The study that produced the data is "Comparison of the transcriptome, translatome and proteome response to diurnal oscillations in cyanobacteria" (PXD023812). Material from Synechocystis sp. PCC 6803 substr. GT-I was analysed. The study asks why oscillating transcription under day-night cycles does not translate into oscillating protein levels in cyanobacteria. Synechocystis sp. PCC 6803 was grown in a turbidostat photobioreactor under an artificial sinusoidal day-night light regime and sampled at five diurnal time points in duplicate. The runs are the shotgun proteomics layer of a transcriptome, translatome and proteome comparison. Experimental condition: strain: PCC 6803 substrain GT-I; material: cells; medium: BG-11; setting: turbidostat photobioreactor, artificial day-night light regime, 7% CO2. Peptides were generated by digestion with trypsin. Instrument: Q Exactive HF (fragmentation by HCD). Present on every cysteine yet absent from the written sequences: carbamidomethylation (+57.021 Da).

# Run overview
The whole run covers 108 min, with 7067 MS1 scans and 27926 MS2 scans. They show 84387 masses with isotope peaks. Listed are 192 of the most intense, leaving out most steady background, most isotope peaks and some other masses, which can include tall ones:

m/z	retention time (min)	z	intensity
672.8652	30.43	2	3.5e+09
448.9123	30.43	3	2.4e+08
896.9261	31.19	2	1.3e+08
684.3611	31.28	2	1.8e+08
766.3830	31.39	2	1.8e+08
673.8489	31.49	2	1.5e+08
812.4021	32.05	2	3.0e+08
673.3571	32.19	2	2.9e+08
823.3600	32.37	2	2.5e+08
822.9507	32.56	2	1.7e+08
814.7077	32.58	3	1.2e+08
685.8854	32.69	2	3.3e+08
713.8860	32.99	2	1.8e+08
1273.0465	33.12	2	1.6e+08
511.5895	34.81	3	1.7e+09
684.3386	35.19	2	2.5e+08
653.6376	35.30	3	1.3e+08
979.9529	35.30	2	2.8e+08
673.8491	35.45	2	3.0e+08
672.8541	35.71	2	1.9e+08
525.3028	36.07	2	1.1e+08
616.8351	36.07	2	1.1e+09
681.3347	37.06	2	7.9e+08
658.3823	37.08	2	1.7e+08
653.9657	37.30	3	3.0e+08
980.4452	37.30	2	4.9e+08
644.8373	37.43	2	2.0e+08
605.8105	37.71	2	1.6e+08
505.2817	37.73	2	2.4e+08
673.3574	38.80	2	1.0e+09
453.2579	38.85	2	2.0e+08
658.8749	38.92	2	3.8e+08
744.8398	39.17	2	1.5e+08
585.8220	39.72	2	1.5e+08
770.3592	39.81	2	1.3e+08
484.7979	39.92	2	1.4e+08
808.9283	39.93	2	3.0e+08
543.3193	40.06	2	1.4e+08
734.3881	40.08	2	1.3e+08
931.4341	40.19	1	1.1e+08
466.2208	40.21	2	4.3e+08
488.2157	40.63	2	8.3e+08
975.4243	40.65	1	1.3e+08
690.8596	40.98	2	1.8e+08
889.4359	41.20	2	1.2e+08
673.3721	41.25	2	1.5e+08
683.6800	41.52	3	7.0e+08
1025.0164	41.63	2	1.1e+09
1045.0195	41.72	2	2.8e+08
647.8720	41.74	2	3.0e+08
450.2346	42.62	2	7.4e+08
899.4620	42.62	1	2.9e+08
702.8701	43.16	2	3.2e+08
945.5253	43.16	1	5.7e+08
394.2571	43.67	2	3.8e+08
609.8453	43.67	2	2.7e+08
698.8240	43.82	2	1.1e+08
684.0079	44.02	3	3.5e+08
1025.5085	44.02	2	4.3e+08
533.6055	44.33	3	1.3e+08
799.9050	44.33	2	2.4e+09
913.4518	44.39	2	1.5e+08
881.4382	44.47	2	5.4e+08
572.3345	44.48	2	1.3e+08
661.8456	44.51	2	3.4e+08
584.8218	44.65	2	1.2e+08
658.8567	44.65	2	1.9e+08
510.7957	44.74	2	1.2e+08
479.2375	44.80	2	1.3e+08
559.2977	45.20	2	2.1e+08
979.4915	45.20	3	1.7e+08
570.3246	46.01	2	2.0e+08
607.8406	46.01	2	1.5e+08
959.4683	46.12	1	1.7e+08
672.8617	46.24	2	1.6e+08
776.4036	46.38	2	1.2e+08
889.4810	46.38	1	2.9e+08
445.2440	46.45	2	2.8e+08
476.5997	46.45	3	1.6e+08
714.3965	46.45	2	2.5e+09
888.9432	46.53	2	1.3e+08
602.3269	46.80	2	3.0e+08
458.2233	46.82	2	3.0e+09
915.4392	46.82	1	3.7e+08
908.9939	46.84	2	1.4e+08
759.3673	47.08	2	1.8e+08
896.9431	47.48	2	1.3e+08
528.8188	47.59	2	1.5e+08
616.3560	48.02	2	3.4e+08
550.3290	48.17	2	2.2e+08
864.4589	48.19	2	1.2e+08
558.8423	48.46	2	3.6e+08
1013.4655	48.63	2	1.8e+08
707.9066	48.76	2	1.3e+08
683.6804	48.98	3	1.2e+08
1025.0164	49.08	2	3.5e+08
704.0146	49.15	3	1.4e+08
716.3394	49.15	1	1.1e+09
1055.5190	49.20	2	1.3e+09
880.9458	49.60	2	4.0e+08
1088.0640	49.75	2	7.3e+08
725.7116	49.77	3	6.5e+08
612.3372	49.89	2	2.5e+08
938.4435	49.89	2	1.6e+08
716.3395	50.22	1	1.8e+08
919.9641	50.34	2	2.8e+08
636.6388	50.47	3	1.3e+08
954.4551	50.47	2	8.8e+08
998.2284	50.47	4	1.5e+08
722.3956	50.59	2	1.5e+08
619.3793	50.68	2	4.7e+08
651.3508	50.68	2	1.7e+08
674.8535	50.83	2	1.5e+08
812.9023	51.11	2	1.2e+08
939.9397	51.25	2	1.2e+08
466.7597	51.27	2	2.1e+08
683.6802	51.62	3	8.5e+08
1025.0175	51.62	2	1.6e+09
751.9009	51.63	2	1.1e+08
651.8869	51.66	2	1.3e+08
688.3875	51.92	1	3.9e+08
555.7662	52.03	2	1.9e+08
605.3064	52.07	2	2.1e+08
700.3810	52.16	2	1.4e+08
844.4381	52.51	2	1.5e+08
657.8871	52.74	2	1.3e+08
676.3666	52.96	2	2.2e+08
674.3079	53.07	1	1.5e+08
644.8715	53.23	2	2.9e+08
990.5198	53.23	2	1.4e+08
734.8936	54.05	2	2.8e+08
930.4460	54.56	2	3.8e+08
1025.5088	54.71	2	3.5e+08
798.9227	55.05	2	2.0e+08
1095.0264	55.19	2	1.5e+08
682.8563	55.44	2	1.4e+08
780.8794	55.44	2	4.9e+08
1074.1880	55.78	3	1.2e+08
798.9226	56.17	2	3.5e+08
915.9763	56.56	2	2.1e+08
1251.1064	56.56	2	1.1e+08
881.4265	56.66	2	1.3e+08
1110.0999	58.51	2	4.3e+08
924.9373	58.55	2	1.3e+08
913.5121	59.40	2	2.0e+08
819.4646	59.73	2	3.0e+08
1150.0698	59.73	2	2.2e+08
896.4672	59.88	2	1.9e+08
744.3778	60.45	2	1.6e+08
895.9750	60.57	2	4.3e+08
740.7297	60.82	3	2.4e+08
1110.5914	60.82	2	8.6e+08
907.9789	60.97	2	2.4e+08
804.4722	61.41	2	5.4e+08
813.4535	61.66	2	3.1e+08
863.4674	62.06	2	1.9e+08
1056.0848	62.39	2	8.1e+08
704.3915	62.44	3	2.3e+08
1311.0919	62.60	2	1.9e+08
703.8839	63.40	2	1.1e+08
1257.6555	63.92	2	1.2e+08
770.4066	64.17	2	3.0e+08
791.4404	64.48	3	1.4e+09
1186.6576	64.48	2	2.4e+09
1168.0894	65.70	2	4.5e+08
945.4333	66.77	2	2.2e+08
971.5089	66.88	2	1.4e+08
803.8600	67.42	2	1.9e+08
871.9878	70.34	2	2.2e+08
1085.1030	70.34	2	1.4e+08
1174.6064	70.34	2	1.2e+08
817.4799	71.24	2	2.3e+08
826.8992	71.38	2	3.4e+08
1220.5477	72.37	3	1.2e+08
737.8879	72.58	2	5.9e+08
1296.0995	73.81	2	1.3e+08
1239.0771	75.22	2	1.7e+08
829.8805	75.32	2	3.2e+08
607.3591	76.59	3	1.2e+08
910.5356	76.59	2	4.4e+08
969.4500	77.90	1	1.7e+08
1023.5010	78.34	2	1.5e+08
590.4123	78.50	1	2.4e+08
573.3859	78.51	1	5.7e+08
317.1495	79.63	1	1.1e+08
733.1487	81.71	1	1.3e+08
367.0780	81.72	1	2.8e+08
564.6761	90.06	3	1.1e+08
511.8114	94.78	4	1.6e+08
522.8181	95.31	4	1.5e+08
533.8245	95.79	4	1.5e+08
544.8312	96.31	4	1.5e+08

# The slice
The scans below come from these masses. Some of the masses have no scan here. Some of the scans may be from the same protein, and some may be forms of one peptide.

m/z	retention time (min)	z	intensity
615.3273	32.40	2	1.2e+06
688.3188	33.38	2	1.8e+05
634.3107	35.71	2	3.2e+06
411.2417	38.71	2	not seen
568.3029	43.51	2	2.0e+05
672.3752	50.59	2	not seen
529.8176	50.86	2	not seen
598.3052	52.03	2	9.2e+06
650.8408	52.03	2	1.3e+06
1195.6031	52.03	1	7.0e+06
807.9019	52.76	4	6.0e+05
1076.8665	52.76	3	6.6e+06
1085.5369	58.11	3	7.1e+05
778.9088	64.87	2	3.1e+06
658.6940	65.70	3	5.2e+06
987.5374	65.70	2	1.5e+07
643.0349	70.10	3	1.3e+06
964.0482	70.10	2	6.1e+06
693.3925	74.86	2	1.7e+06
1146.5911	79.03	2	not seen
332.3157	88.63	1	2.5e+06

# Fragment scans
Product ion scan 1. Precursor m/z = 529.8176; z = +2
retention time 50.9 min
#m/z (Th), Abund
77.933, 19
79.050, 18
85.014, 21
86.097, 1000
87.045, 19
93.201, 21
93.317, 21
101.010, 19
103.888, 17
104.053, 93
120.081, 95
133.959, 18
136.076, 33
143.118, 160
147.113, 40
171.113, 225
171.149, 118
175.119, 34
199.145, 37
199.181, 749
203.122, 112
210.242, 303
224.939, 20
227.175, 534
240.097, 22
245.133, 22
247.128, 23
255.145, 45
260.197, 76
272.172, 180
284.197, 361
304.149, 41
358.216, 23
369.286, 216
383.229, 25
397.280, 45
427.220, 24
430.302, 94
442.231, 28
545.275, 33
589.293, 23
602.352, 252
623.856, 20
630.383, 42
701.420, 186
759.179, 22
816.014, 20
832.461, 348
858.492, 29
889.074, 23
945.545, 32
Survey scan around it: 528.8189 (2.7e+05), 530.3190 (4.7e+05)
Top candidate: LLMVGDGILK, 0.99
Source protein: Slr1508 protein (slr1508, P73948)
Fragment annotation: y1 147.113, y2 260.197, y4 430.302, y6 602.352, y7 701.420, y8 832.461, y9 945.545, b2 227.175, b3 358.216, a2 199.181, int. GI-CO 143.118, int. GI 171.113, int. LM 245.133, int. GIL 284.197, imm. L/I 86.097, imm. M 104.053

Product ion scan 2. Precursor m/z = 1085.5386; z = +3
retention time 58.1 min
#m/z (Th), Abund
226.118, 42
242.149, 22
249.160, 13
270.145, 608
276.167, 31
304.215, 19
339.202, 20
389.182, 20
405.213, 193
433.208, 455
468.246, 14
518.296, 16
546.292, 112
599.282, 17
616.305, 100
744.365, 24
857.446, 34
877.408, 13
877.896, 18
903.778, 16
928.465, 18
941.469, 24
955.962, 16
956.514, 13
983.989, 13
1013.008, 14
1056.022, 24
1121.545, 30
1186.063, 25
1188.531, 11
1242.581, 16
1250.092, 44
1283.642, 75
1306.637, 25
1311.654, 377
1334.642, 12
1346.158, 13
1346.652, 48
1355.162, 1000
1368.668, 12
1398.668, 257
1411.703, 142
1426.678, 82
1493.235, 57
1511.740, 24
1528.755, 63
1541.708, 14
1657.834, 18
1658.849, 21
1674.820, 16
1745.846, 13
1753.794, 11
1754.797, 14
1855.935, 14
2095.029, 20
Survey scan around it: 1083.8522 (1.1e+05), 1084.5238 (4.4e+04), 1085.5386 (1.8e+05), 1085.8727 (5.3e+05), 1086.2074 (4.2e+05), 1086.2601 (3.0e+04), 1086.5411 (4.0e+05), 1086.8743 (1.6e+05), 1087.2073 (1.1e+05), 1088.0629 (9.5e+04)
Top candidate: (+26)-TAAYIPIQEMSINRVDDPEEVLQPNETR, 0.90
Source protein: Small ribosomal subunit protein bS1A (rps1A, P73530)
Fragment annotation: y2 276.167, y3 405.213, y5 616.305, y6 744.365, y7 857.446, y8 956.514, y11 1311.654, y12 1426.678, y13 1541.708, y16^2 955.962, y18^2 1056.022, y19^2 1121.545, y20^2 1186.063, y21^2 1250.092, y22^2 1306.637, y23^2 1355.162, y24^2 1411.703, y25^2 1493.235, y26^2 1528.755, b3 270.145, b4 433.208, b5 546.292, y5-NH3 599.282, y23-H2O^2 1346.158, y23-NH3^2 1346.652, a3 242.149, a5 518.296, int. QP 226.118, int. PIQ 339.202, int. PIQE 468.246

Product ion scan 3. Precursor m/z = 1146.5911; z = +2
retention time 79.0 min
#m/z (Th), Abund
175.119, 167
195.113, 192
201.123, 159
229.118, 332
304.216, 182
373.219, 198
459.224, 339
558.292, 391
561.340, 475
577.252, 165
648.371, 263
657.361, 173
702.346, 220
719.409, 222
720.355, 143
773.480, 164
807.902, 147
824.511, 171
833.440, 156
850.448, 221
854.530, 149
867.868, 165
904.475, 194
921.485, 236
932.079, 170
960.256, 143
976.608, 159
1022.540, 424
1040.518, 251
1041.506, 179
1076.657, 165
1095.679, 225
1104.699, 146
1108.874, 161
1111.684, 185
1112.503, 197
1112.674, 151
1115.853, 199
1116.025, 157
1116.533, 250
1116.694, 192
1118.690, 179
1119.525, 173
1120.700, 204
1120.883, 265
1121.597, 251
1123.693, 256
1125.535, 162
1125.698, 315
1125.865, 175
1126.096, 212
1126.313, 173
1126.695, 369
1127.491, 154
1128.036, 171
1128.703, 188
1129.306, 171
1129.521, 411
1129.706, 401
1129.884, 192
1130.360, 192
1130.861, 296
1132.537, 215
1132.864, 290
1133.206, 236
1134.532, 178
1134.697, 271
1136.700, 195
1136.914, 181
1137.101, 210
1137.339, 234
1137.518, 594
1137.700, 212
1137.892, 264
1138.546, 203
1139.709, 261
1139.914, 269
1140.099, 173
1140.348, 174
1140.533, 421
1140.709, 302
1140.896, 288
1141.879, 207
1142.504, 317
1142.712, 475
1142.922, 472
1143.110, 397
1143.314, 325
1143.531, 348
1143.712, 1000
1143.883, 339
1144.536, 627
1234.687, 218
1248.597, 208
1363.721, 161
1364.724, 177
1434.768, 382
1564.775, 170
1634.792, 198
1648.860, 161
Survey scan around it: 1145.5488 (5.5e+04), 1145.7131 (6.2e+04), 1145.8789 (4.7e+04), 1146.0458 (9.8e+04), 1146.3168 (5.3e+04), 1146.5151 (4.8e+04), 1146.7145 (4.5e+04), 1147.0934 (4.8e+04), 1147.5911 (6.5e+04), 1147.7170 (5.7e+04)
Top candidate: VEVTSQDVAELVTAMASPLFGK, 0.90
Source protein: Short-chain alcohol dehydrogenase family (slr1208, P73359)
Fragment annotation: y5 561.340, y6 648.371, y7 719.409, y8 850.448, y9 921.485, y10 1022.540, y11 1121.597, y12 1234.687, y13 1363.721, y14 1434.768, y16 1648.860, b2 229.118, a2 201.123, y13 isotope 1364.724

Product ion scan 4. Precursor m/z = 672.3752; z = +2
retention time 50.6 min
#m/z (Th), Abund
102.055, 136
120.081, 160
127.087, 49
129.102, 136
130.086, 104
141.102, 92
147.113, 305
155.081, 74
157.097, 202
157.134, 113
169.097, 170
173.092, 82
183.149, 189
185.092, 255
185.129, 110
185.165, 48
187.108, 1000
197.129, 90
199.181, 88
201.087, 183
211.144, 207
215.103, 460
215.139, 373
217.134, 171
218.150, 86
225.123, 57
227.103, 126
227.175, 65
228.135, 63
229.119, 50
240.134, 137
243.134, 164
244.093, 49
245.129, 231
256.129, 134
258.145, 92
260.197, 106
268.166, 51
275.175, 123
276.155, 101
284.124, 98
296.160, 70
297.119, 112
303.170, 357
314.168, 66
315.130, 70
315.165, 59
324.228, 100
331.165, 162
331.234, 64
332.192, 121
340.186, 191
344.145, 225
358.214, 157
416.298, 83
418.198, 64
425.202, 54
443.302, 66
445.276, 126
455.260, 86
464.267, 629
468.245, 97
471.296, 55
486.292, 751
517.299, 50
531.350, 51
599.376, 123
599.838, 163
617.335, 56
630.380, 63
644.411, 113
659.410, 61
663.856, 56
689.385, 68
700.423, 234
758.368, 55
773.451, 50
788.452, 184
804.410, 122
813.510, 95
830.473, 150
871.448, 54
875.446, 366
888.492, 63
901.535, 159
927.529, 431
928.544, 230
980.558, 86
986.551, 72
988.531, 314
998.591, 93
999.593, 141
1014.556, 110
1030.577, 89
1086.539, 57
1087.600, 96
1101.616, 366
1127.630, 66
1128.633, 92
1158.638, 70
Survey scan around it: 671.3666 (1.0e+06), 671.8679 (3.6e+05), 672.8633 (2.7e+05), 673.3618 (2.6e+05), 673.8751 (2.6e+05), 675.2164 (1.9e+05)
Top candidate: ELAELEQSLLAK, 0.99
Source protein: Slr1579 protein (slr1579, P74611)
Fragment annotation: y1 147.113, y2 218.150, y3 331.234, y5 531.350, y6 659.410, y7 788.452, y8 901.535, y9 1030.577, y10 1101.616, b2 243.134, b3 314.168, y1-H2O 129.102, y1-NH3 130.086, b2-H2O 225.123, b3-H2O 296.160, b4-H2O 425.202, a1 102.055, a2 215.139, parent-NH3^2 663.856
Probable second peptide in the scan: DVEANLTLPLEK/2 at m/z 671.37, with b2 215.103, y2 276.155, b3 344.145, y4 486.292, y5 599.376, y6 700.423, y7 813.510, y9 998.591, y10 1127.630

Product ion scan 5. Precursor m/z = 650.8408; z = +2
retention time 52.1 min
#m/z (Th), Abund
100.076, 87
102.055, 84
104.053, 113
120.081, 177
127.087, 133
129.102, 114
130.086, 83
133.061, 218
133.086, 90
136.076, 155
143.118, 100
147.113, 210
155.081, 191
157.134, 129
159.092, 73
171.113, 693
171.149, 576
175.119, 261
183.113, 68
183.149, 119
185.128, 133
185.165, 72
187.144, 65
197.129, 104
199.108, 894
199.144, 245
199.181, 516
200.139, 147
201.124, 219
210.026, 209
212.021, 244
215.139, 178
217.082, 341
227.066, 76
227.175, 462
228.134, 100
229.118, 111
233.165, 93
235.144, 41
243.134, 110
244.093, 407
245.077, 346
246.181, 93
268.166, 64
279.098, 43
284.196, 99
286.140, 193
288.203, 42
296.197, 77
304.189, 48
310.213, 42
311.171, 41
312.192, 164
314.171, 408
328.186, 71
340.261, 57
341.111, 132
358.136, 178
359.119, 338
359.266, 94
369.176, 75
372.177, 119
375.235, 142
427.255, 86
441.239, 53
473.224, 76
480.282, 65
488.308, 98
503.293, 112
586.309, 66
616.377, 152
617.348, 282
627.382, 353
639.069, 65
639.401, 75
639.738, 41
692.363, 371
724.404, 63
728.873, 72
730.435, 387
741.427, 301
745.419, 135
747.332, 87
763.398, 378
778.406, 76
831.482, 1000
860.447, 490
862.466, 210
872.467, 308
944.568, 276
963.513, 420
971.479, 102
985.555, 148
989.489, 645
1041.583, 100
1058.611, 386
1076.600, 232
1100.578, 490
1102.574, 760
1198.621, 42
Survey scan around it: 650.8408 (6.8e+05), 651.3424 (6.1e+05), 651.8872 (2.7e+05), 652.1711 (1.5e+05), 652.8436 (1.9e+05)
Top candidate: (+26)-TALEDELQSLR, 0.75
Source protein: Sll1665 protein (sll1665, P72805), if the peptide is right
Fragment annotation: y1 175.119, y2 288.203, y3 375.235, y4 503.293, y5 616.377, y6 745.419, y7 860.447, y8 989.489, y9 1102.574, b2 199.108, b3 312.192, b4 441.239, y8-H2O 971.479, a1 100.076, a2 171.113, a3 284.196, int. ALE 314.171, imm. E 102.055

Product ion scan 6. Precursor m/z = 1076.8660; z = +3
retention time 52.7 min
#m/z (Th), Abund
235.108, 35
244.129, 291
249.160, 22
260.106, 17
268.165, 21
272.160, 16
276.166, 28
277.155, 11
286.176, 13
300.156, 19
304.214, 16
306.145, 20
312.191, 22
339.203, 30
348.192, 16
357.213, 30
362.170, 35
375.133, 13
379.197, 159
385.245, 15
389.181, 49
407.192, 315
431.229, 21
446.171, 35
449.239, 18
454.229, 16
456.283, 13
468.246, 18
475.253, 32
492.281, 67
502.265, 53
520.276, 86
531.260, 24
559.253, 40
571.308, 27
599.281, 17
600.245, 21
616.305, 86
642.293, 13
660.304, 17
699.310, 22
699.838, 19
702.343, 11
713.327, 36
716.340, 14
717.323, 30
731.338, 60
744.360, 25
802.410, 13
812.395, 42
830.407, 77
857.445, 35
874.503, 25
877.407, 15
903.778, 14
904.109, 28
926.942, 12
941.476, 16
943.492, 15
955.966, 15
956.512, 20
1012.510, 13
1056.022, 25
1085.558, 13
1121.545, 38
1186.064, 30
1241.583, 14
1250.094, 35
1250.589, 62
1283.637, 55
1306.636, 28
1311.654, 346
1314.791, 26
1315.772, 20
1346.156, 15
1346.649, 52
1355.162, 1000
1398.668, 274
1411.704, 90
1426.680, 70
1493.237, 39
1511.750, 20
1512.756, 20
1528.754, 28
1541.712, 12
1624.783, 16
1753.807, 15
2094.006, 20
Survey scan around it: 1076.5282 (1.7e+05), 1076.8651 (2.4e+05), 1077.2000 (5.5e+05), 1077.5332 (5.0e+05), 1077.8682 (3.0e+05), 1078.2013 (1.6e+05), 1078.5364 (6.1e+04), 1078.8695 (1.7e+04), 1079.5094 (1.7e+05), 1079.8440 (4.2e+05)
Compared with scan 2, this peptide measures about 26.02 Da lighter. Shared peaks include scan 2's y19^2, y20^2, y21^2, y22^2, y23^2, y24^2, y25^2 and y26^2. Shifted by that mass: scan 2's b3 to 244.129, b4 to 407.192, b5 to 520.276.
Top candidate: TAAYIPIQEMSINRVDDPEEVLQPNETR, 0.99
Source protein: Small ribosomal subunit protein bS1A (rps1A, P73530)
Fragment annotation: y2 276.166, y5 616.305, y6 744.360, y7 857.445, y8 956.512, y9 1085.558, y11 1311.654, y12 1426.680, y13 1541.712, y16^2 955.966, y17^2 1012.510, y18^2 1056.022, y19^2 1121.545, y20^2 1186.064, y21^2 1250.094, y22^2 1306.636, y23^2 1355.162, y24^2 1411.704, y25^2 1493.237, y26^2 1528.754, b3 244.129, b4 407.192, b5 520.276, y5-NH3 599.281, y18-NH3 2094.006, y21-NH3^2 1241.583, y23-H2O^2 1346.156, b4-H2O 389.181, b5-H2O 502.265, a4 379.197, a5 492.281, int. AY 235.108, int. YI-CO 249.160, int. YI 277.155, int. AAY 306.145, int. PIQ 339.203, int. AYI 348.192, int. PIQE 468.246, y21^2 isotope 1250.589

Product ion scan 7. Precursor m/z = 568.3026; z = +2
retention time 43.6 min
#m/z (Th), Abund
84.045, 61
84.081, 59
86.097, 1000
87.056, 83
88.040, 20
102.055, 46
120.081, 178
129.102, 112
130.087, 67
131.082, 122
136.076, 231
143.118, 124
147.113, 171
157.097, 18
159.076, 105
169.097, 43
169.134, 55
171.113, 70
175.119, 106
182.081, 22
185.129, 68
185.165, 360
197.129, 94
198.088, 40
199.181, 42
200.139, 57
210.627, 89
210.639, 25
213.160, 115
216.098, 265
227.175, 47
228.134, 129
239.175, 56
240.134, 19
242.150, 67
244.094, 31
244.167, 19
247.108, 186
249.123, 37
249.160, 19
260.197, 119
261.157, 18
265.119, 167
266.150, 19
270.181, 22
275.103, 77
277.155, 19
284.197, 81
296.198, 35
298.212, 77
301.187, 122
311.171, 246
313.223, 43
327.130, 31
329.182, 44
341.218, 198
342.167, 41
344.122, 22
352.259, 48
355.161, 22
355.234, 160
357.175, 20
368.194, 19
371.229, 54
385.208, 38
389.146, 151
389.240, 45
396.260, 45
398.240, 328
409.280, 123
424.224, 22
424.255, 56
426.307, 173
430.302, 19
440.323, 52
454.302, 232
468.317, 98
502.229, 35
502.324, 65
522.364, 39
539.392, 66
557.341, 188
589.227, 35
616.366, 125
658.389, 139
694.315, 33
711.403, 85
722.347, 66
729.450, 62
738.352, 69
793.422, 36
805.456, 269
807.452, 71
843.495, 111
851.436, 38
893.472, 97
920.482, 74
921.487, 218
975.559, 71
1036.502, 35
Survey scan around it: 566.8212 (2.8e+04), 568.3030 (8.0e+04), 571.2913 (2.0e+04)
Top candidate: EYNLNLELK, 0.99
Source protein: Sll1241 protein (sll1241, P73999)
Fragment annotation: y1 147.113, y2 260.197, y3 389.240, y4 502.324, y5 616.366, y6 729.450, y7 843.495, y1-H2O 129.102, y1-NH3 130.087, y3-H2O 371.229, b2-H2O 275.103, b3-H2O 389.146, b4-H2O 502.229, a1 102.055, a2 265.119, int. LNL 341.218, int. NLE 357.175, imm. E-H2O 84.045, imm. K-NH3 84.081, imm. L/I 86.097, imm. N 87.056, imm. Y 136.076

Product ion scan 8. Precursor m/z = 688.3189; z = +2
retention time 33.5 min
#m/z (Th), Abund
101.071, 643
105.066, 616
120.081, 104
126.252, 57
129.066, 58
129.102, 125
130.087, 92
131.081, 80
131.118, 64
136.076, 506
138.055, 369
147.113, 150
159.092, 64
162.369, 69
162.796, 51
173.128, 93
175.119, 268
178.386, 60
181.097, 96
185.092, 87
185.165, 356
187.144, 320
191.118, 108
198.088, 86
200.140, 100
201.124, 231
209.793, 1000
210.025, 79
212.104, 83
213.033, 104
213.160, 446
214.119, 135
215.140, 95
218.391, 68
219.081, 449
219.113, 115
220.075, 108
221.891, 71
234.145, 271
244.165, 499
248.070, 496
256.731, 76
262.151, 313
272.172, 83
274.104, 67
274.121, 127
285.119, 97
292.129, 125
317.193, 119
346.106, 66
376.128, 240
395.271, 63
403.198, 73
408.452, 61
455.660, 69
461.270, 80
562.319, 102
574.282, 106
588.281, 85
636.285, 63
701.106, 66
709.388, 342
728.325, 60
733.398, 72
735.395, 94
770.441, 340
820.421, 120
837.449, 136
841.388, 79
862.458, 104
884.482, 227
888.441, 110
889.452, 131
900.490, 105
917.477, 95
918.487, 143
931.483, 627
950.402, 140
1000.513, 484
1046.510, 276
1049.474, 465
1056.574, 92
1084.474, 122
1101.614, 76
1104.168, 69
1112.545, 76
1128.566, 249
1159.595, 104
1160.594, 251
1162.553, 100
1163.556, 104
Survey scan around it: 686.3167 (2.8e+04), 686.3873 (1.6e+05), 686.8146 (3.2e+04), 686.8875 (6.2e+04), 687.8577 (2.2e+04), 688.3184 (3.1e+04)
Top candidate: SCQYQFTNLSK, 0.99
Source protein: Transposase (slr2095, P73923)
Fragment annotation: y1 147.113, y2 234.145, y4 461.270, y5 562.319, y6 709.388, y7 837.449, y8 1000.513, y9 1128.566, b2 248.070, b3 376.128, y1-H2O 129.102, y1-NH3 130.087, y7-NH3 820.421, y10-NH3^2 636.285, a2 220.075, imm. Q 101.071, imm. F 120.081, imm. Y 136.076

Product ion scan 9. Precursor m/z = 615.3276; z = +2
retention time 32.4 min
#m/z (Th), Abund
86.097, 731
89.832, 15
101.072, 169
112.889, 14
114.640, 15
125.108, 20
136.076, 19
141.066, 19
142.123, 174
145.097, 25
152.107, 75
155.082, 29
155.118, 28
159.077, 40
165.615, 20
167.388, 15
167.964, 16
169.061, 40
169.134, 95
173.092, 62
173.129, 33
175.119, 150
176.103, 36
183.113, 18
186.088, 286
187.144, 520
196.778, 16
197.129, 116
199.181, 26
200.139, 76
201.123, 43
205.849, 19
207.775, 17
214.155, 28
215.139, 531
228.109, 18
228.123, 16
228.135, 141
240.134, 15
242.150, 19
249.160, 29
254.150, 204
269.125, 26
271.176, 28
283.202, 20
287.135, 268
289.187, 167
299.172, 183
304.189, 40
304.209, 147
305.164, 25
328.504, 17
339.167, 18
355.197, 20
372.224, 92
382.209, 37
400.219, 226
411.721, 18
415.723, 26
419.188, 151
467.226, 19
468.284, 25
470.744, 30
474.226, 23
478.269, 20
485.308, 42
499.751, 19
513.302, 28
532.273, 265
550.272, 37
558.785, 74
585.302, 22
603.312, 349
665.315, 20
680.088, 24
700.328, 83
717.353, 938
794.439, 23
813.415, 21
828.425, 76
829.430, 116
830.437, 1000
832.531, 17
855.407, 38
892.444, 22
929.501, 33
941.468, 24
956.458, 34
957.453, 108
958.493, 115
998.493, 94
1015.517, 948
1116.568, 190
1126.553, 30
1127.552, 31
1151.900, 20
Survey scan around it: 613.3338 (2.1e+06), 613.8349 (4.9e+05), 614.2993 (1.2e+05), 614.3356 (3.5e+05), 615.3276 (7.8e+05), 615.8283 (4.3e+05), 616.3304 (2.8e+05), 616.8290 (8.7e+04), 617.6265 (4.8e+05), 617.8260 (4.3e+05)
Top candidate: LTGQINALDER, 0.99
Source protein: Slr7073 protein (slr7073, Q6ZEC5)
Fragment annotation: y1 175.119, y3 419.188, y4 532.273, y5 603.312, y6 717.353, y7 830.437, y7^2 415.723, y8 958.493, y9 1015.517, y10 1116.568, y10^2 558.785, b2 215.139, b4 400.219, b5 513.302, y2-NH3 287.135, y5-H2O 585.302, y6-NH3 700.328, y7-NH3 813.415, y8-NH3 941.468, y8-H2O^2 470.744, y9-NH3 998.493, y9-NH3^2 499.751, y10-NH3^2 550.272, b2-H2O 197.129, b3-H2O 254.150, b4-H2O 382.209, b8-NH3 794.439, a2 187.144, a4 372.224, a5 485.308, int. TG-H2O 141.066, int. TG 159.077, int. GQ 186.088, int. IN-CO 200.139, int. QI-CO 214.155, int. IN 228.135, int. QI 242.150, int. GQI 299.172, imm. L/I 86.097, imm. Q 101.072

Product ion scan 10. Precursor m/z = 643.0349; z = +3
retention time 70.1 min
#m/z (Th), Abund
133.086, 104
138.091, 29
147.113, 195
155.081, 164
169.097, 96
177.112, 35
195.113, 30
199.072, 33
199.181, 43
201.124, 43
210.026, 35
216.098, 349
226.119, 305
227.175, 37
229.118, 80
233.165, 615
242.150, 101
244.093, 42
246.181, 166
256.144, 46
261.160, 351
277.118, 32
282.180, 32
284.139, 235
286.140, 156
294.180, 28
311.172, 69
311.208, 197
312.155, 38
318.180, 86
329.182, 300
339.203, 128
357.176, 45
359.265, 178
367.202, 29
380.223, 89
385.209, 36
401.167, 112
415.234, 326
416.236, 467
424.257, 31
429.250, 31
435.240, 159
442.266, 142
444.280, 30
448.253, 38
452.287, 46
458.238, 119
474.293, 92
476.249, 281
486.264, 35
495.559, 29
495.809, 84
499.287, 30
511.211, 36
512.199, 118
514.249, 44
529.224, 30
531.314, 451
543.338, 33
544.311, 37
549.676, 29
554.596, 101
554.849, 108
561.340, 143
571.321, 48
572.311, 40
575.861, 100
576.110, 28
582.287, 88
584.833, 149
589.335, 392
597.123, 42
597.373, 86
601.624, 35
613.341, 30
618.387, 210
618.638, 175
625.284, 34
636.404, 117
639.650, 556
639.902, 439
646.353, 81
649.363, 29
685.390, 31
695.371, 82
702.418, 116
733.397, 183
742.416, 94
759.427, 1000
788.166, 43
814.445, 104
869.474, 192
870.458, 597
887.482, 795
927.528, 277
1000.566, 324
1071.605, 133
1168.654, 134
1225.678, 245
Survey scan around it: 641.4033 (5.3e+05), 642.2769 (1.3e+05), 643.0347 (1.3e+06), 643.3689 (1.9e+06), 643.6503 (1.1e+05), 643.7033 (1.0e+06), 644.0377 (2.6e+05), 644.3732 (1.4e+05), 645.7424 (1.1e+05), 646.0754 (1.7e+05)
Top candidate: FISQIIGPAIQDLGDIVK, 0.99
Source protein: Sll1272 protein (sll1272, P73542)
Fragment annotation: y1 147.113, y2 246.181, y3 359.265, y4 474.293, y5 531.314, y8 887.482, y9 1000.566, y10 1071.605, y11^2 584.833, y12 1225.678, y12^2 613.341, b2 261.160, b4 476.249, b5 589.335, b6 702.418, b9 927.528, y8-H2O 869.474, y8-NH3 870.458, y8-H2O^2 435.240, b4-H2O 458.238, b5-H2O 571.321, b5-NH3 572.311, b6-NH3 685.390, b7-NH3 742.416, a2 233.165, a4 448.253, a5 561.340, int. GP 155.081, int. PA 169.097, int. II-CO 199.181, int. IS 201.124, int. SQ 216.098, int. GPA 226.119, int. II 227.175, int. DL 229.118, int. QI 242.150, int. QD 244.093, int. PAI 282.180, int. DLG 286.140, int. ISQ-H2O 311.172, int. ISQ 329.182, int. IGPA 339.203, int. IQD 357.176, int. GDIV 385.209, int. DLGD 401.167, int. ISQI 442.266

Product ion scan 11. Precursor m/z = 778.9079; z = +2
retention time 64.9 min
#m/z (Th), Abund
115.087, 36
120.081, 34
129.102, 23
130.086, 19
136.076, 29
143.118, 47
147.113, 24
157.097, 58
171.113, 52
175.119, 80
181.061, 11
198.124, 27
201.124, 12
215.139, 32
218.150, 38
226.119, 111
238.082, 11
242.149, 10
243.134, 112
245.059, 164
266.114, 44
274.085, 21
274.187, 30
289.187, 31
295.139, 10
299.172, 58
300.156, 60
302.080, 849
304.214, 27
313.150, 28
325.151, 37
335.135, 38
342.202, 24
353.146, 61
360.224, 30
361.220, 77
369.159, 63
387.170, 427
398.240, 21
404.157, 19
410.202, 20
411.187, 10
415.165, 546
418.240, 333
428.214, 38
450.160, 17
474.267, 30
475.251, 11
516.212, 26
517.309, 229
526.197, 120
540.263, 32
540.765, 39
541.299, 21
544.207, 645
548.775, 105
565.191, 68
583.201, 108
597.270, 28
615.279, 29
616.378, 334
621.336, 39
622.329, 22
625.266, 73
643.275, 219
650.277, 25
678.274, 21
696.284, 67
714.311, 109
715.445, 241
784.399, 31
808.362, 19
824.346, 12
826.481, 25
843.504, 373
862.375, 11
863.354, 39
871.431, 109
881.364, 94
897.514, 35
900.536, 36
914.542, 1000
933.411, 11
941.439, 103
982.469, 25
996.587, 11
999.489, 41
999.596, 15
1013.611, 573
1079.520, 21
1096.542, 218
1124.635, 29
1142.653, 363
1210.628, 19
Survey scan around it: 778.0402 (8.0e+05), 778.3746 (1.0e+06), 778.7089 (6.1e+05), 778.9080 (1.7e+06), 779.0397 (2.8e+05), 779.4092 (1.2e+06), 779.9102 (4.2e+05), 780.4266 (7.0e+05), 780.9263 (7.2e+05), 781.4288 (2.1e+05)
Top candidate: M(ox)N(-nh3)GLEVAQVVVGSVR, 0.75
Source protein: Small ribosomal subunit protein bS1A (rps1A, P73530), if the peptide is right
Fragment annotation: y1 175.119, y2 274.187, y3 361.220, y4 418.240, y5 517.309, y6 616.378, y7 715.445, y8 843.504, y9 914.542, y10 1013.611, y11 1142.653, b2 245.059, b3 302.080, b4 415.165, b5 544.207, b6 643.275, b7 714.311, b9 941.439, y8-NH3 826.481, y9-NH3 897.514, y10-NH3 996.587, y11-H2O 1124.635, b2-CH4SO 181.061, b3-CH4SO 238.082, b5-H2O 526.197, b6-H2O 625.266, a3 274.085, a4 387.170, a5 516.212, a6 615.279, int. VG-CO 129.102, int. GL-CO 143.118, int. VG 157.097, int. GL 171.113, int. LE-CO 215.139, int. LE 243.134, int. VAQ 299.172, int. GLE 300.156, int. LEV 342.202, int. VAQV 398.240, int. EVAQ 428.214

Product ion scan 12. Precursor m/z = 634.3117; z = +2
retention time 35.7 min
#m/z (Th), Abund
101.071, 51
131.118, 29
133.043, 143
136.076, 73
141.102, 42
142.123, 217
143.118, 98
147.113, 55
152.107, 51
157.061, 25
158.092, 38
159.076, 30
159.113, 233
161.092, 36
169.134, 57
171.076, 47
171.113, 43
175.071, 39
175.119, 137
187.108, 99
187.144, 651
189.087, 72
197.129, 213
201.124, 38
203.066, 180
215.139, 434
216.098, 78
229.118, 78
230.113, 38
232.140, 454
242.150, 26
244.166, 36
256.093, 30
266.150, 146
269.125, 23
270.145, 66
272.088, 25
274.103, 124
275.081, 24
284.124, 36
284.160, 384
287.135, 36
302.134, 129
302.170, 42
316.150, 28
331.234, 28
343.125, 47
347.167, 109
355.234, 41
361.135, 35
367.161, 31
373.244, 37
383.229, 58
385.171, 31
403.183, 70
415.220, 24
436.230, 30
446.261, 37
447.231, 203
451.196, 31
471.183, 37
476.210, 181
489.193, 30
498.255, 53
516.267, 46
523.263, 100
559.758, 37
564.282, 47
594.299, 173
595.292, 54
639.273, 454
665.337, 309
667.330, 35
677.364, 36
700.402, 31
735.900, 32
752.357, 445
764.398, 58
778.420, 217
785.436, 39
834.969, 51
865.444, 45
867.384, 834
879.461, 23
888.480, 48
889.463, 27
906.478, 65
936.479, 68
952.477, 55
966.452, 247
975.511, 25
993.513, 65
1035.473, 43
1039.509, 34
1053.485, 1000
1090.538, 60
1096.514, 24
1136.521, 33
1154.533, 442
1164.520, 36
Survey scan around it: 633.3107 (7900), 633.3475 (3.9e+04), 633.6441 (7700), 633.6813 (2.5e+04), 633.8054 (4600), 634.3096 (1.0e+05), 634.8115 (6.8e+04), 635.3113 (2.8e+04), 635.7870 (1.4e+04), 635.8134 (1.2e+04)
Top candidate: SDASQLAASFNR via the M+1 peak, 0.90
Source protein: L-threonine dehydratase (ilvA, P73375)
Fragment annotation: y1 175.119, y3 436.230, y4 523.263, y5 594.299, y6 665.337, y7 778.420, y8 906.478, y9 993.513, b2 203.066, b3 274.103, b4 361.135, b5 489.193, y1-NH3 158.092, b3-H2O 256.093, b4-H2O 343.125, b5-H2O 471.183, a2 175.071, imm. Q 101.071

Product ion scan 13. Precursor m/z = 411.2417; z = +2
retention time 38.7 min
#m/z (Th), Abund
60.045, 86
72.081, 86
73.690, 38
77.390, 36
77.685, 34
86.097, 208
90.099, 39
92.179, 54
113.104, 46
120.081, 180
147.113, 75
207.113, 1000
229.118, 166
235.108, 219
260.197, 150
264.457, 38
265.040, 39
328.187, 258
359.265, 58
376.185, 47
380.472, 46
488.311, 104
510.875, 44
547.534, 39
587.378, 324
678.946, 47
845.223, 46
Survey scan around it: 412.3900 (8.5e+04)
Top candidate: SFVEVLK, 0.99
Source protein: Sll1272 protein (sll1272, P73542)
Fragment annotation: y1 147.113, y2 260.197, y3 359.265, y4 488.311, y5 587.378, b2 235.108, a1 60.045, a2 207.113, int. VE 229.118, int. VEV 328.187, int. FVE 376.185, imm. V 72.081, imm. L/I 86.097, imm. F 120.081

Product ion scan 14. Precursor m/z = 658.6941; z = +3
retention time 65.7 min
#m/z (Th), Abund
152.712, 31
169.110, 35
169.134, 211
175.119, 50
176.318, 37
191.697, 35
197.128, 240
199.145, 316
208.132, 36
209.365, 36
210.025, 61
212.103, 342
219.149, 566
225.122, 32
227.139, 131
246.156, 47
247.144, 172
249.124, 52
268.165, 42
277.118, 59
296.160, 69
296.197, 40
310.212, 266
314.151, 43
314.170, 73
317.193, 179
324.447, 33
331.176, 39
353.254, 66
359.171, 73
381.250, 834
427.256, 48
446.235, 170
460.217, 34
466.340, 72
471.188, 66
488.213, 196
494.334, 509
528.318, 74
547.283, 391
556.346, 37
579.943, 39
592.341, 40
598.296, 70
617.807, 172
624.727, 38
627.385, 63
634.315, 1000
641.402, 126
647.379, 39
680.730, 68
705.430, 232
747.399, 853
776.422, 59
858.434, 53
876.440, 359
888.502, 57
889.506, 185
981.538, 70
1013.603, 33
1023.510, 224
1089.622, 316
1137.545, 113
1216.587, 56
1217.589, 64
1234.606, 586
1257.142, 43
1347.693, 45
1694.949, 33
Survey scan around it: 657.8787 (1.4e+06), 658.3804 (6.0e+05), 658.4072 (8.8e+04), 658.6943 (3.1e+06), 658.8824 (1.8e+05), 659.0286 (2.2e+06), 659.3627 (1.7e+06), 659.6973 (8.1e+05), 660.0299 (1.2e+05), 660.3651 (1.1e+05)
Top candidate: FVPVLAIPNFELSTEAAR, 0.99
Source protein: Homoserine kinase (thrB, P73646)
Fragment annotation: y1 175.119, y2 246.156, y3 317.193, y4 446.235, y5 547.283, y6 634.315, y7 747.399, y8 876.440, y9 1023.510, y10 1137.545, y11 1234.606, y11^2 617.807, y12 1347.693, b2 247.144, b5 556.346, b6 627.385, y8-H2O 858.434, y11-H2O 1216.587, y11-NH3 1217.589, a2 219.149, int. VP-CO 169.134, int. VP 197.128, int. PN 212.103, int. FE-CO 249.124, int. FE 277.118, int. VPV 296.197, int. PVL 310.212, int. PNF 359.171, int. PVLA 381.250, int. PNFE 488.213, int. PVLAI 494.334

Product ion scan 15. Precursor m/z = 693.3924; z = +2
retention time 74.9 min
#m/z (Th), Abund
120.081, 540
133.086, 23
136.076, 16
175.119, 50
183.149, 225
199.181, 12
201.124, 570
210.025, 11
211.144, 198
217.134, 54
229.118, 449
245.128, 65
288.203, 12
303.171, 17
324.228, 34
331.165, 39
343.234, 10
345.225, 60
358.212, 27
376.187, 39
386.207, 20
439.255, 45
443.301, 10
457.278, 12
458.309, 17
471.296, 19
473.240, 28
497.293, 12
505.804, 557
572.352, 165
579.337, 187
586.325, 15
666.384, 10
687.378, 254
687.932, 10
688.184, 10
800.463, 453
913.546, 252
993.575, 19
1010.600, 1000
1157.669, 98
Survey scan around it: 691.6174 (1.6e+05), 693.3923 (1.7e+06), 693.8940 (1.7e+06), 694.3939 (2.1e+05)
Top candidate: DIFPLLDNLGLR, 0.99
Source protein: Sll1173 protein (sll1173, P74191)
Fragment annotation: y1 175.119, y2 288.203, y3 345.225, y4 458.309, y5 572.352, y6 687.378, y7 800.463, y8 913.546, y8^2 457.278, y9 1010.600, y9^2 505.804, y10 1157.669, y10^2 579.337, b2 229.118, b3 376.187, b4 473.240, b5 586.325, y9-NH3 993.575, y9-NH3^2 497.293, a2 201.124, int. PL-CO 183.149, int. PL 211.144, int. FP-CO 217.134, int. FP 245.128, int. PLL 324.228, int. IFP 358.212, int. PLLD 439.255, int. IFPL 471.296, int. PLLDNL 666.384, imm. F 120.081

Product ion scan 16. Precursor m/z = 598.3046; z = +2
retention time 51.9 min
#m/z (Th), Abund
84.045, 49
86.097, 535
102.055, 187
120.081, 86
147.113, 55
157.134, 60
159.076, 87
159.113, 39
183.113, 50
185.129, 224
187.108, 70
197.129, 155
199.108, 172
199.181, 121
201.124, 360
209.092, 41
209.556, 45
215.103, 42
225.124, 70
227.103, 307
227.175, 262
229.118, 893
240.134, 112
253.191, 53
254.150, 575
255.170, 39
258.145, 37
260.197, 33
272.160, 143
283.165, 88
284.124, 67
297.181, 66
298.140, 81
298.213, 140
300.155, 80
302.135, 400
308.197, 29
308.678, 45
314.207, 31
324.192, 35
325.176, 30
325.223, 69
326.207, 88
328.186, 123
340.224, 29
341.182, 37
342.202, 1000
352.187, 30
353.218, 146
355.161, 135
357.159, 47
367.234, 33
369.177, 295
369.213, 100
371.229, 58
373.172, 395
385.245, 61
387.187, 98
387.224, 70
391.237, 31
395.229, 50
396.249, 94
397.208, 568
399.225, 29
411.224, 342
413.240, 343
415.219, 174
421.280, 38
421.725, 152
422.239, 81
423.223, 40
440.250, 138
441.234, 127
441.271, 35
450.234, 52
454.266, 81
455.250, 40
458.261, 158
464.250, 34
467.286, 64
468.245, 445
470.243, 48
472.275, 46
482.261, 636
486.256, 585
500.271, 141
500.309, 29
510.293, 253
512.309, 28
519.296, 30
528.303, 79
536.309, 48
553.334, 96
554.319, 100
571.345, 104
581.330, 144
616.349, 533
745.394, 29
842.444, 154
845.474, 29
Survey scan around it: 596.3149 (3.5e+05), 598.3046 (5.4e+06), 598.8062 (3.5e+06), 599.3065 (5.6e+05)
Top candidate: (pyro)-QLEPEPGAMLK, 0.99
Source protein: Small ribosomal subunit protein bS1A (rps1A, P73530)
Fragment annotation: y1 147.113, y2 260.197, y3 391.237, y5 519.296, y6 616.349, y6^2 308.678, y7 745.394, y8 842.444, y8^2 421.725, b2 225.124, a1 84.045, a2 197.129, imm. L/I 86.097, imm. E 102.055

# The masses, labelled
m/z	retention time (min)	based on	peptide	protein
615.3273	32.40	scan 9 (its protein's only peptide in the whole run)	LTGQINALDER	Slr7073 protein (Q6ZEC5) (rests on one peptide)
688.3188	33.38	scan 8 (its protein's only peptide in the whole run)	SCQYQFTNLSK	Transposase (P73923) (rests on one peptide)
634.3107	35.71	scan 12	SDASQLAASFNR via the M+1 peak	ilvA
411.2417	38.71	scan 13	SFVEVLK	Sll1272 protein (P73542)
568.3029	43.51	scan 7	EYNLNLELK	Sll1241 protein (P73999)
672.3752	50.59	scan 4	ELAELEQSLLAK	Slr1579 protein (P74611)
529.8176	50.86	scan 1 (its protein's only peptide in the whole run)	LLMVGDGILK	Slr1508 protein (P73948) (rests on one peptide)
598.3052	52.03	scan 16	(pyro)-QLEPEPGAMLK	rps1A
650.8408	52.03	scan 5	(+26)-TALEDELQSLR (uncertain)	Sll1665 protein (P72805), if the peptide is right
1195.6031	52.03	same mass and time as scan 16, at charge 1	(pyro)-QLEPEPGAMLK	rps1A
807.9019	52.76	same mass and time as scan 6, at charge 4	TAAYIPIQEMSINRVDDPEEVLQPNETR	rps1A
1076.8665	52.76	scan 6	TAAYIPIQEMSINRVDDPEEVLQPNETR	rps1A
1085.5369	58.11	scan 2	(+26)-TAAYIPIQEMSINRVDDPEEVLQPNETR	rps1A
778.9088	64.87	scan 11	M(ox)N(-nh3)GLEVAQVVVGSVR (uncertain)	rps1A, if the peptide is right
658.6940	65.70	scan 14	FVPVLAIPNFELSTEAAR	thrB
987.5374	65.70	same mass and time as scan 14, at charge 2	FVPVLAIPNFELSTEAAR	thrB
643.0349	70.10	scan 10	FISQIIGPAIQDLGDIVK	Sll1272 protein (P73542)
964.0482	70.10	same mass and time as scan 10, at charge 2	FISQIIGPAIQDLGDIVK	Sll1272 protein (P73542)
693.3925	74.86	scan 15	DIFPLLDNLGLR	Sll1173 protein (P74191)
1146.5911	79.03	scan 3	VEVTSQDVAELVTAMASPLFGK	Short-chain alcohol dehydrogenase family (P73359)
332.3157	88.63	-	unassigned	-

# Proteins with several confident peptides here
- Scans 2, 6 and 16: 2 peptides of Small ribosomal subunit protein bS1A (rps1A, P73530). These scans cover residues 54-81 and 265-275 of its 328 residues. Scan 11 may belong here too.
- Scans 10 and 13: 2 peptides of Sll1272 protein (sll1272, P73542). These scans cover residues 31-48 and 124-130 of its 256 residues.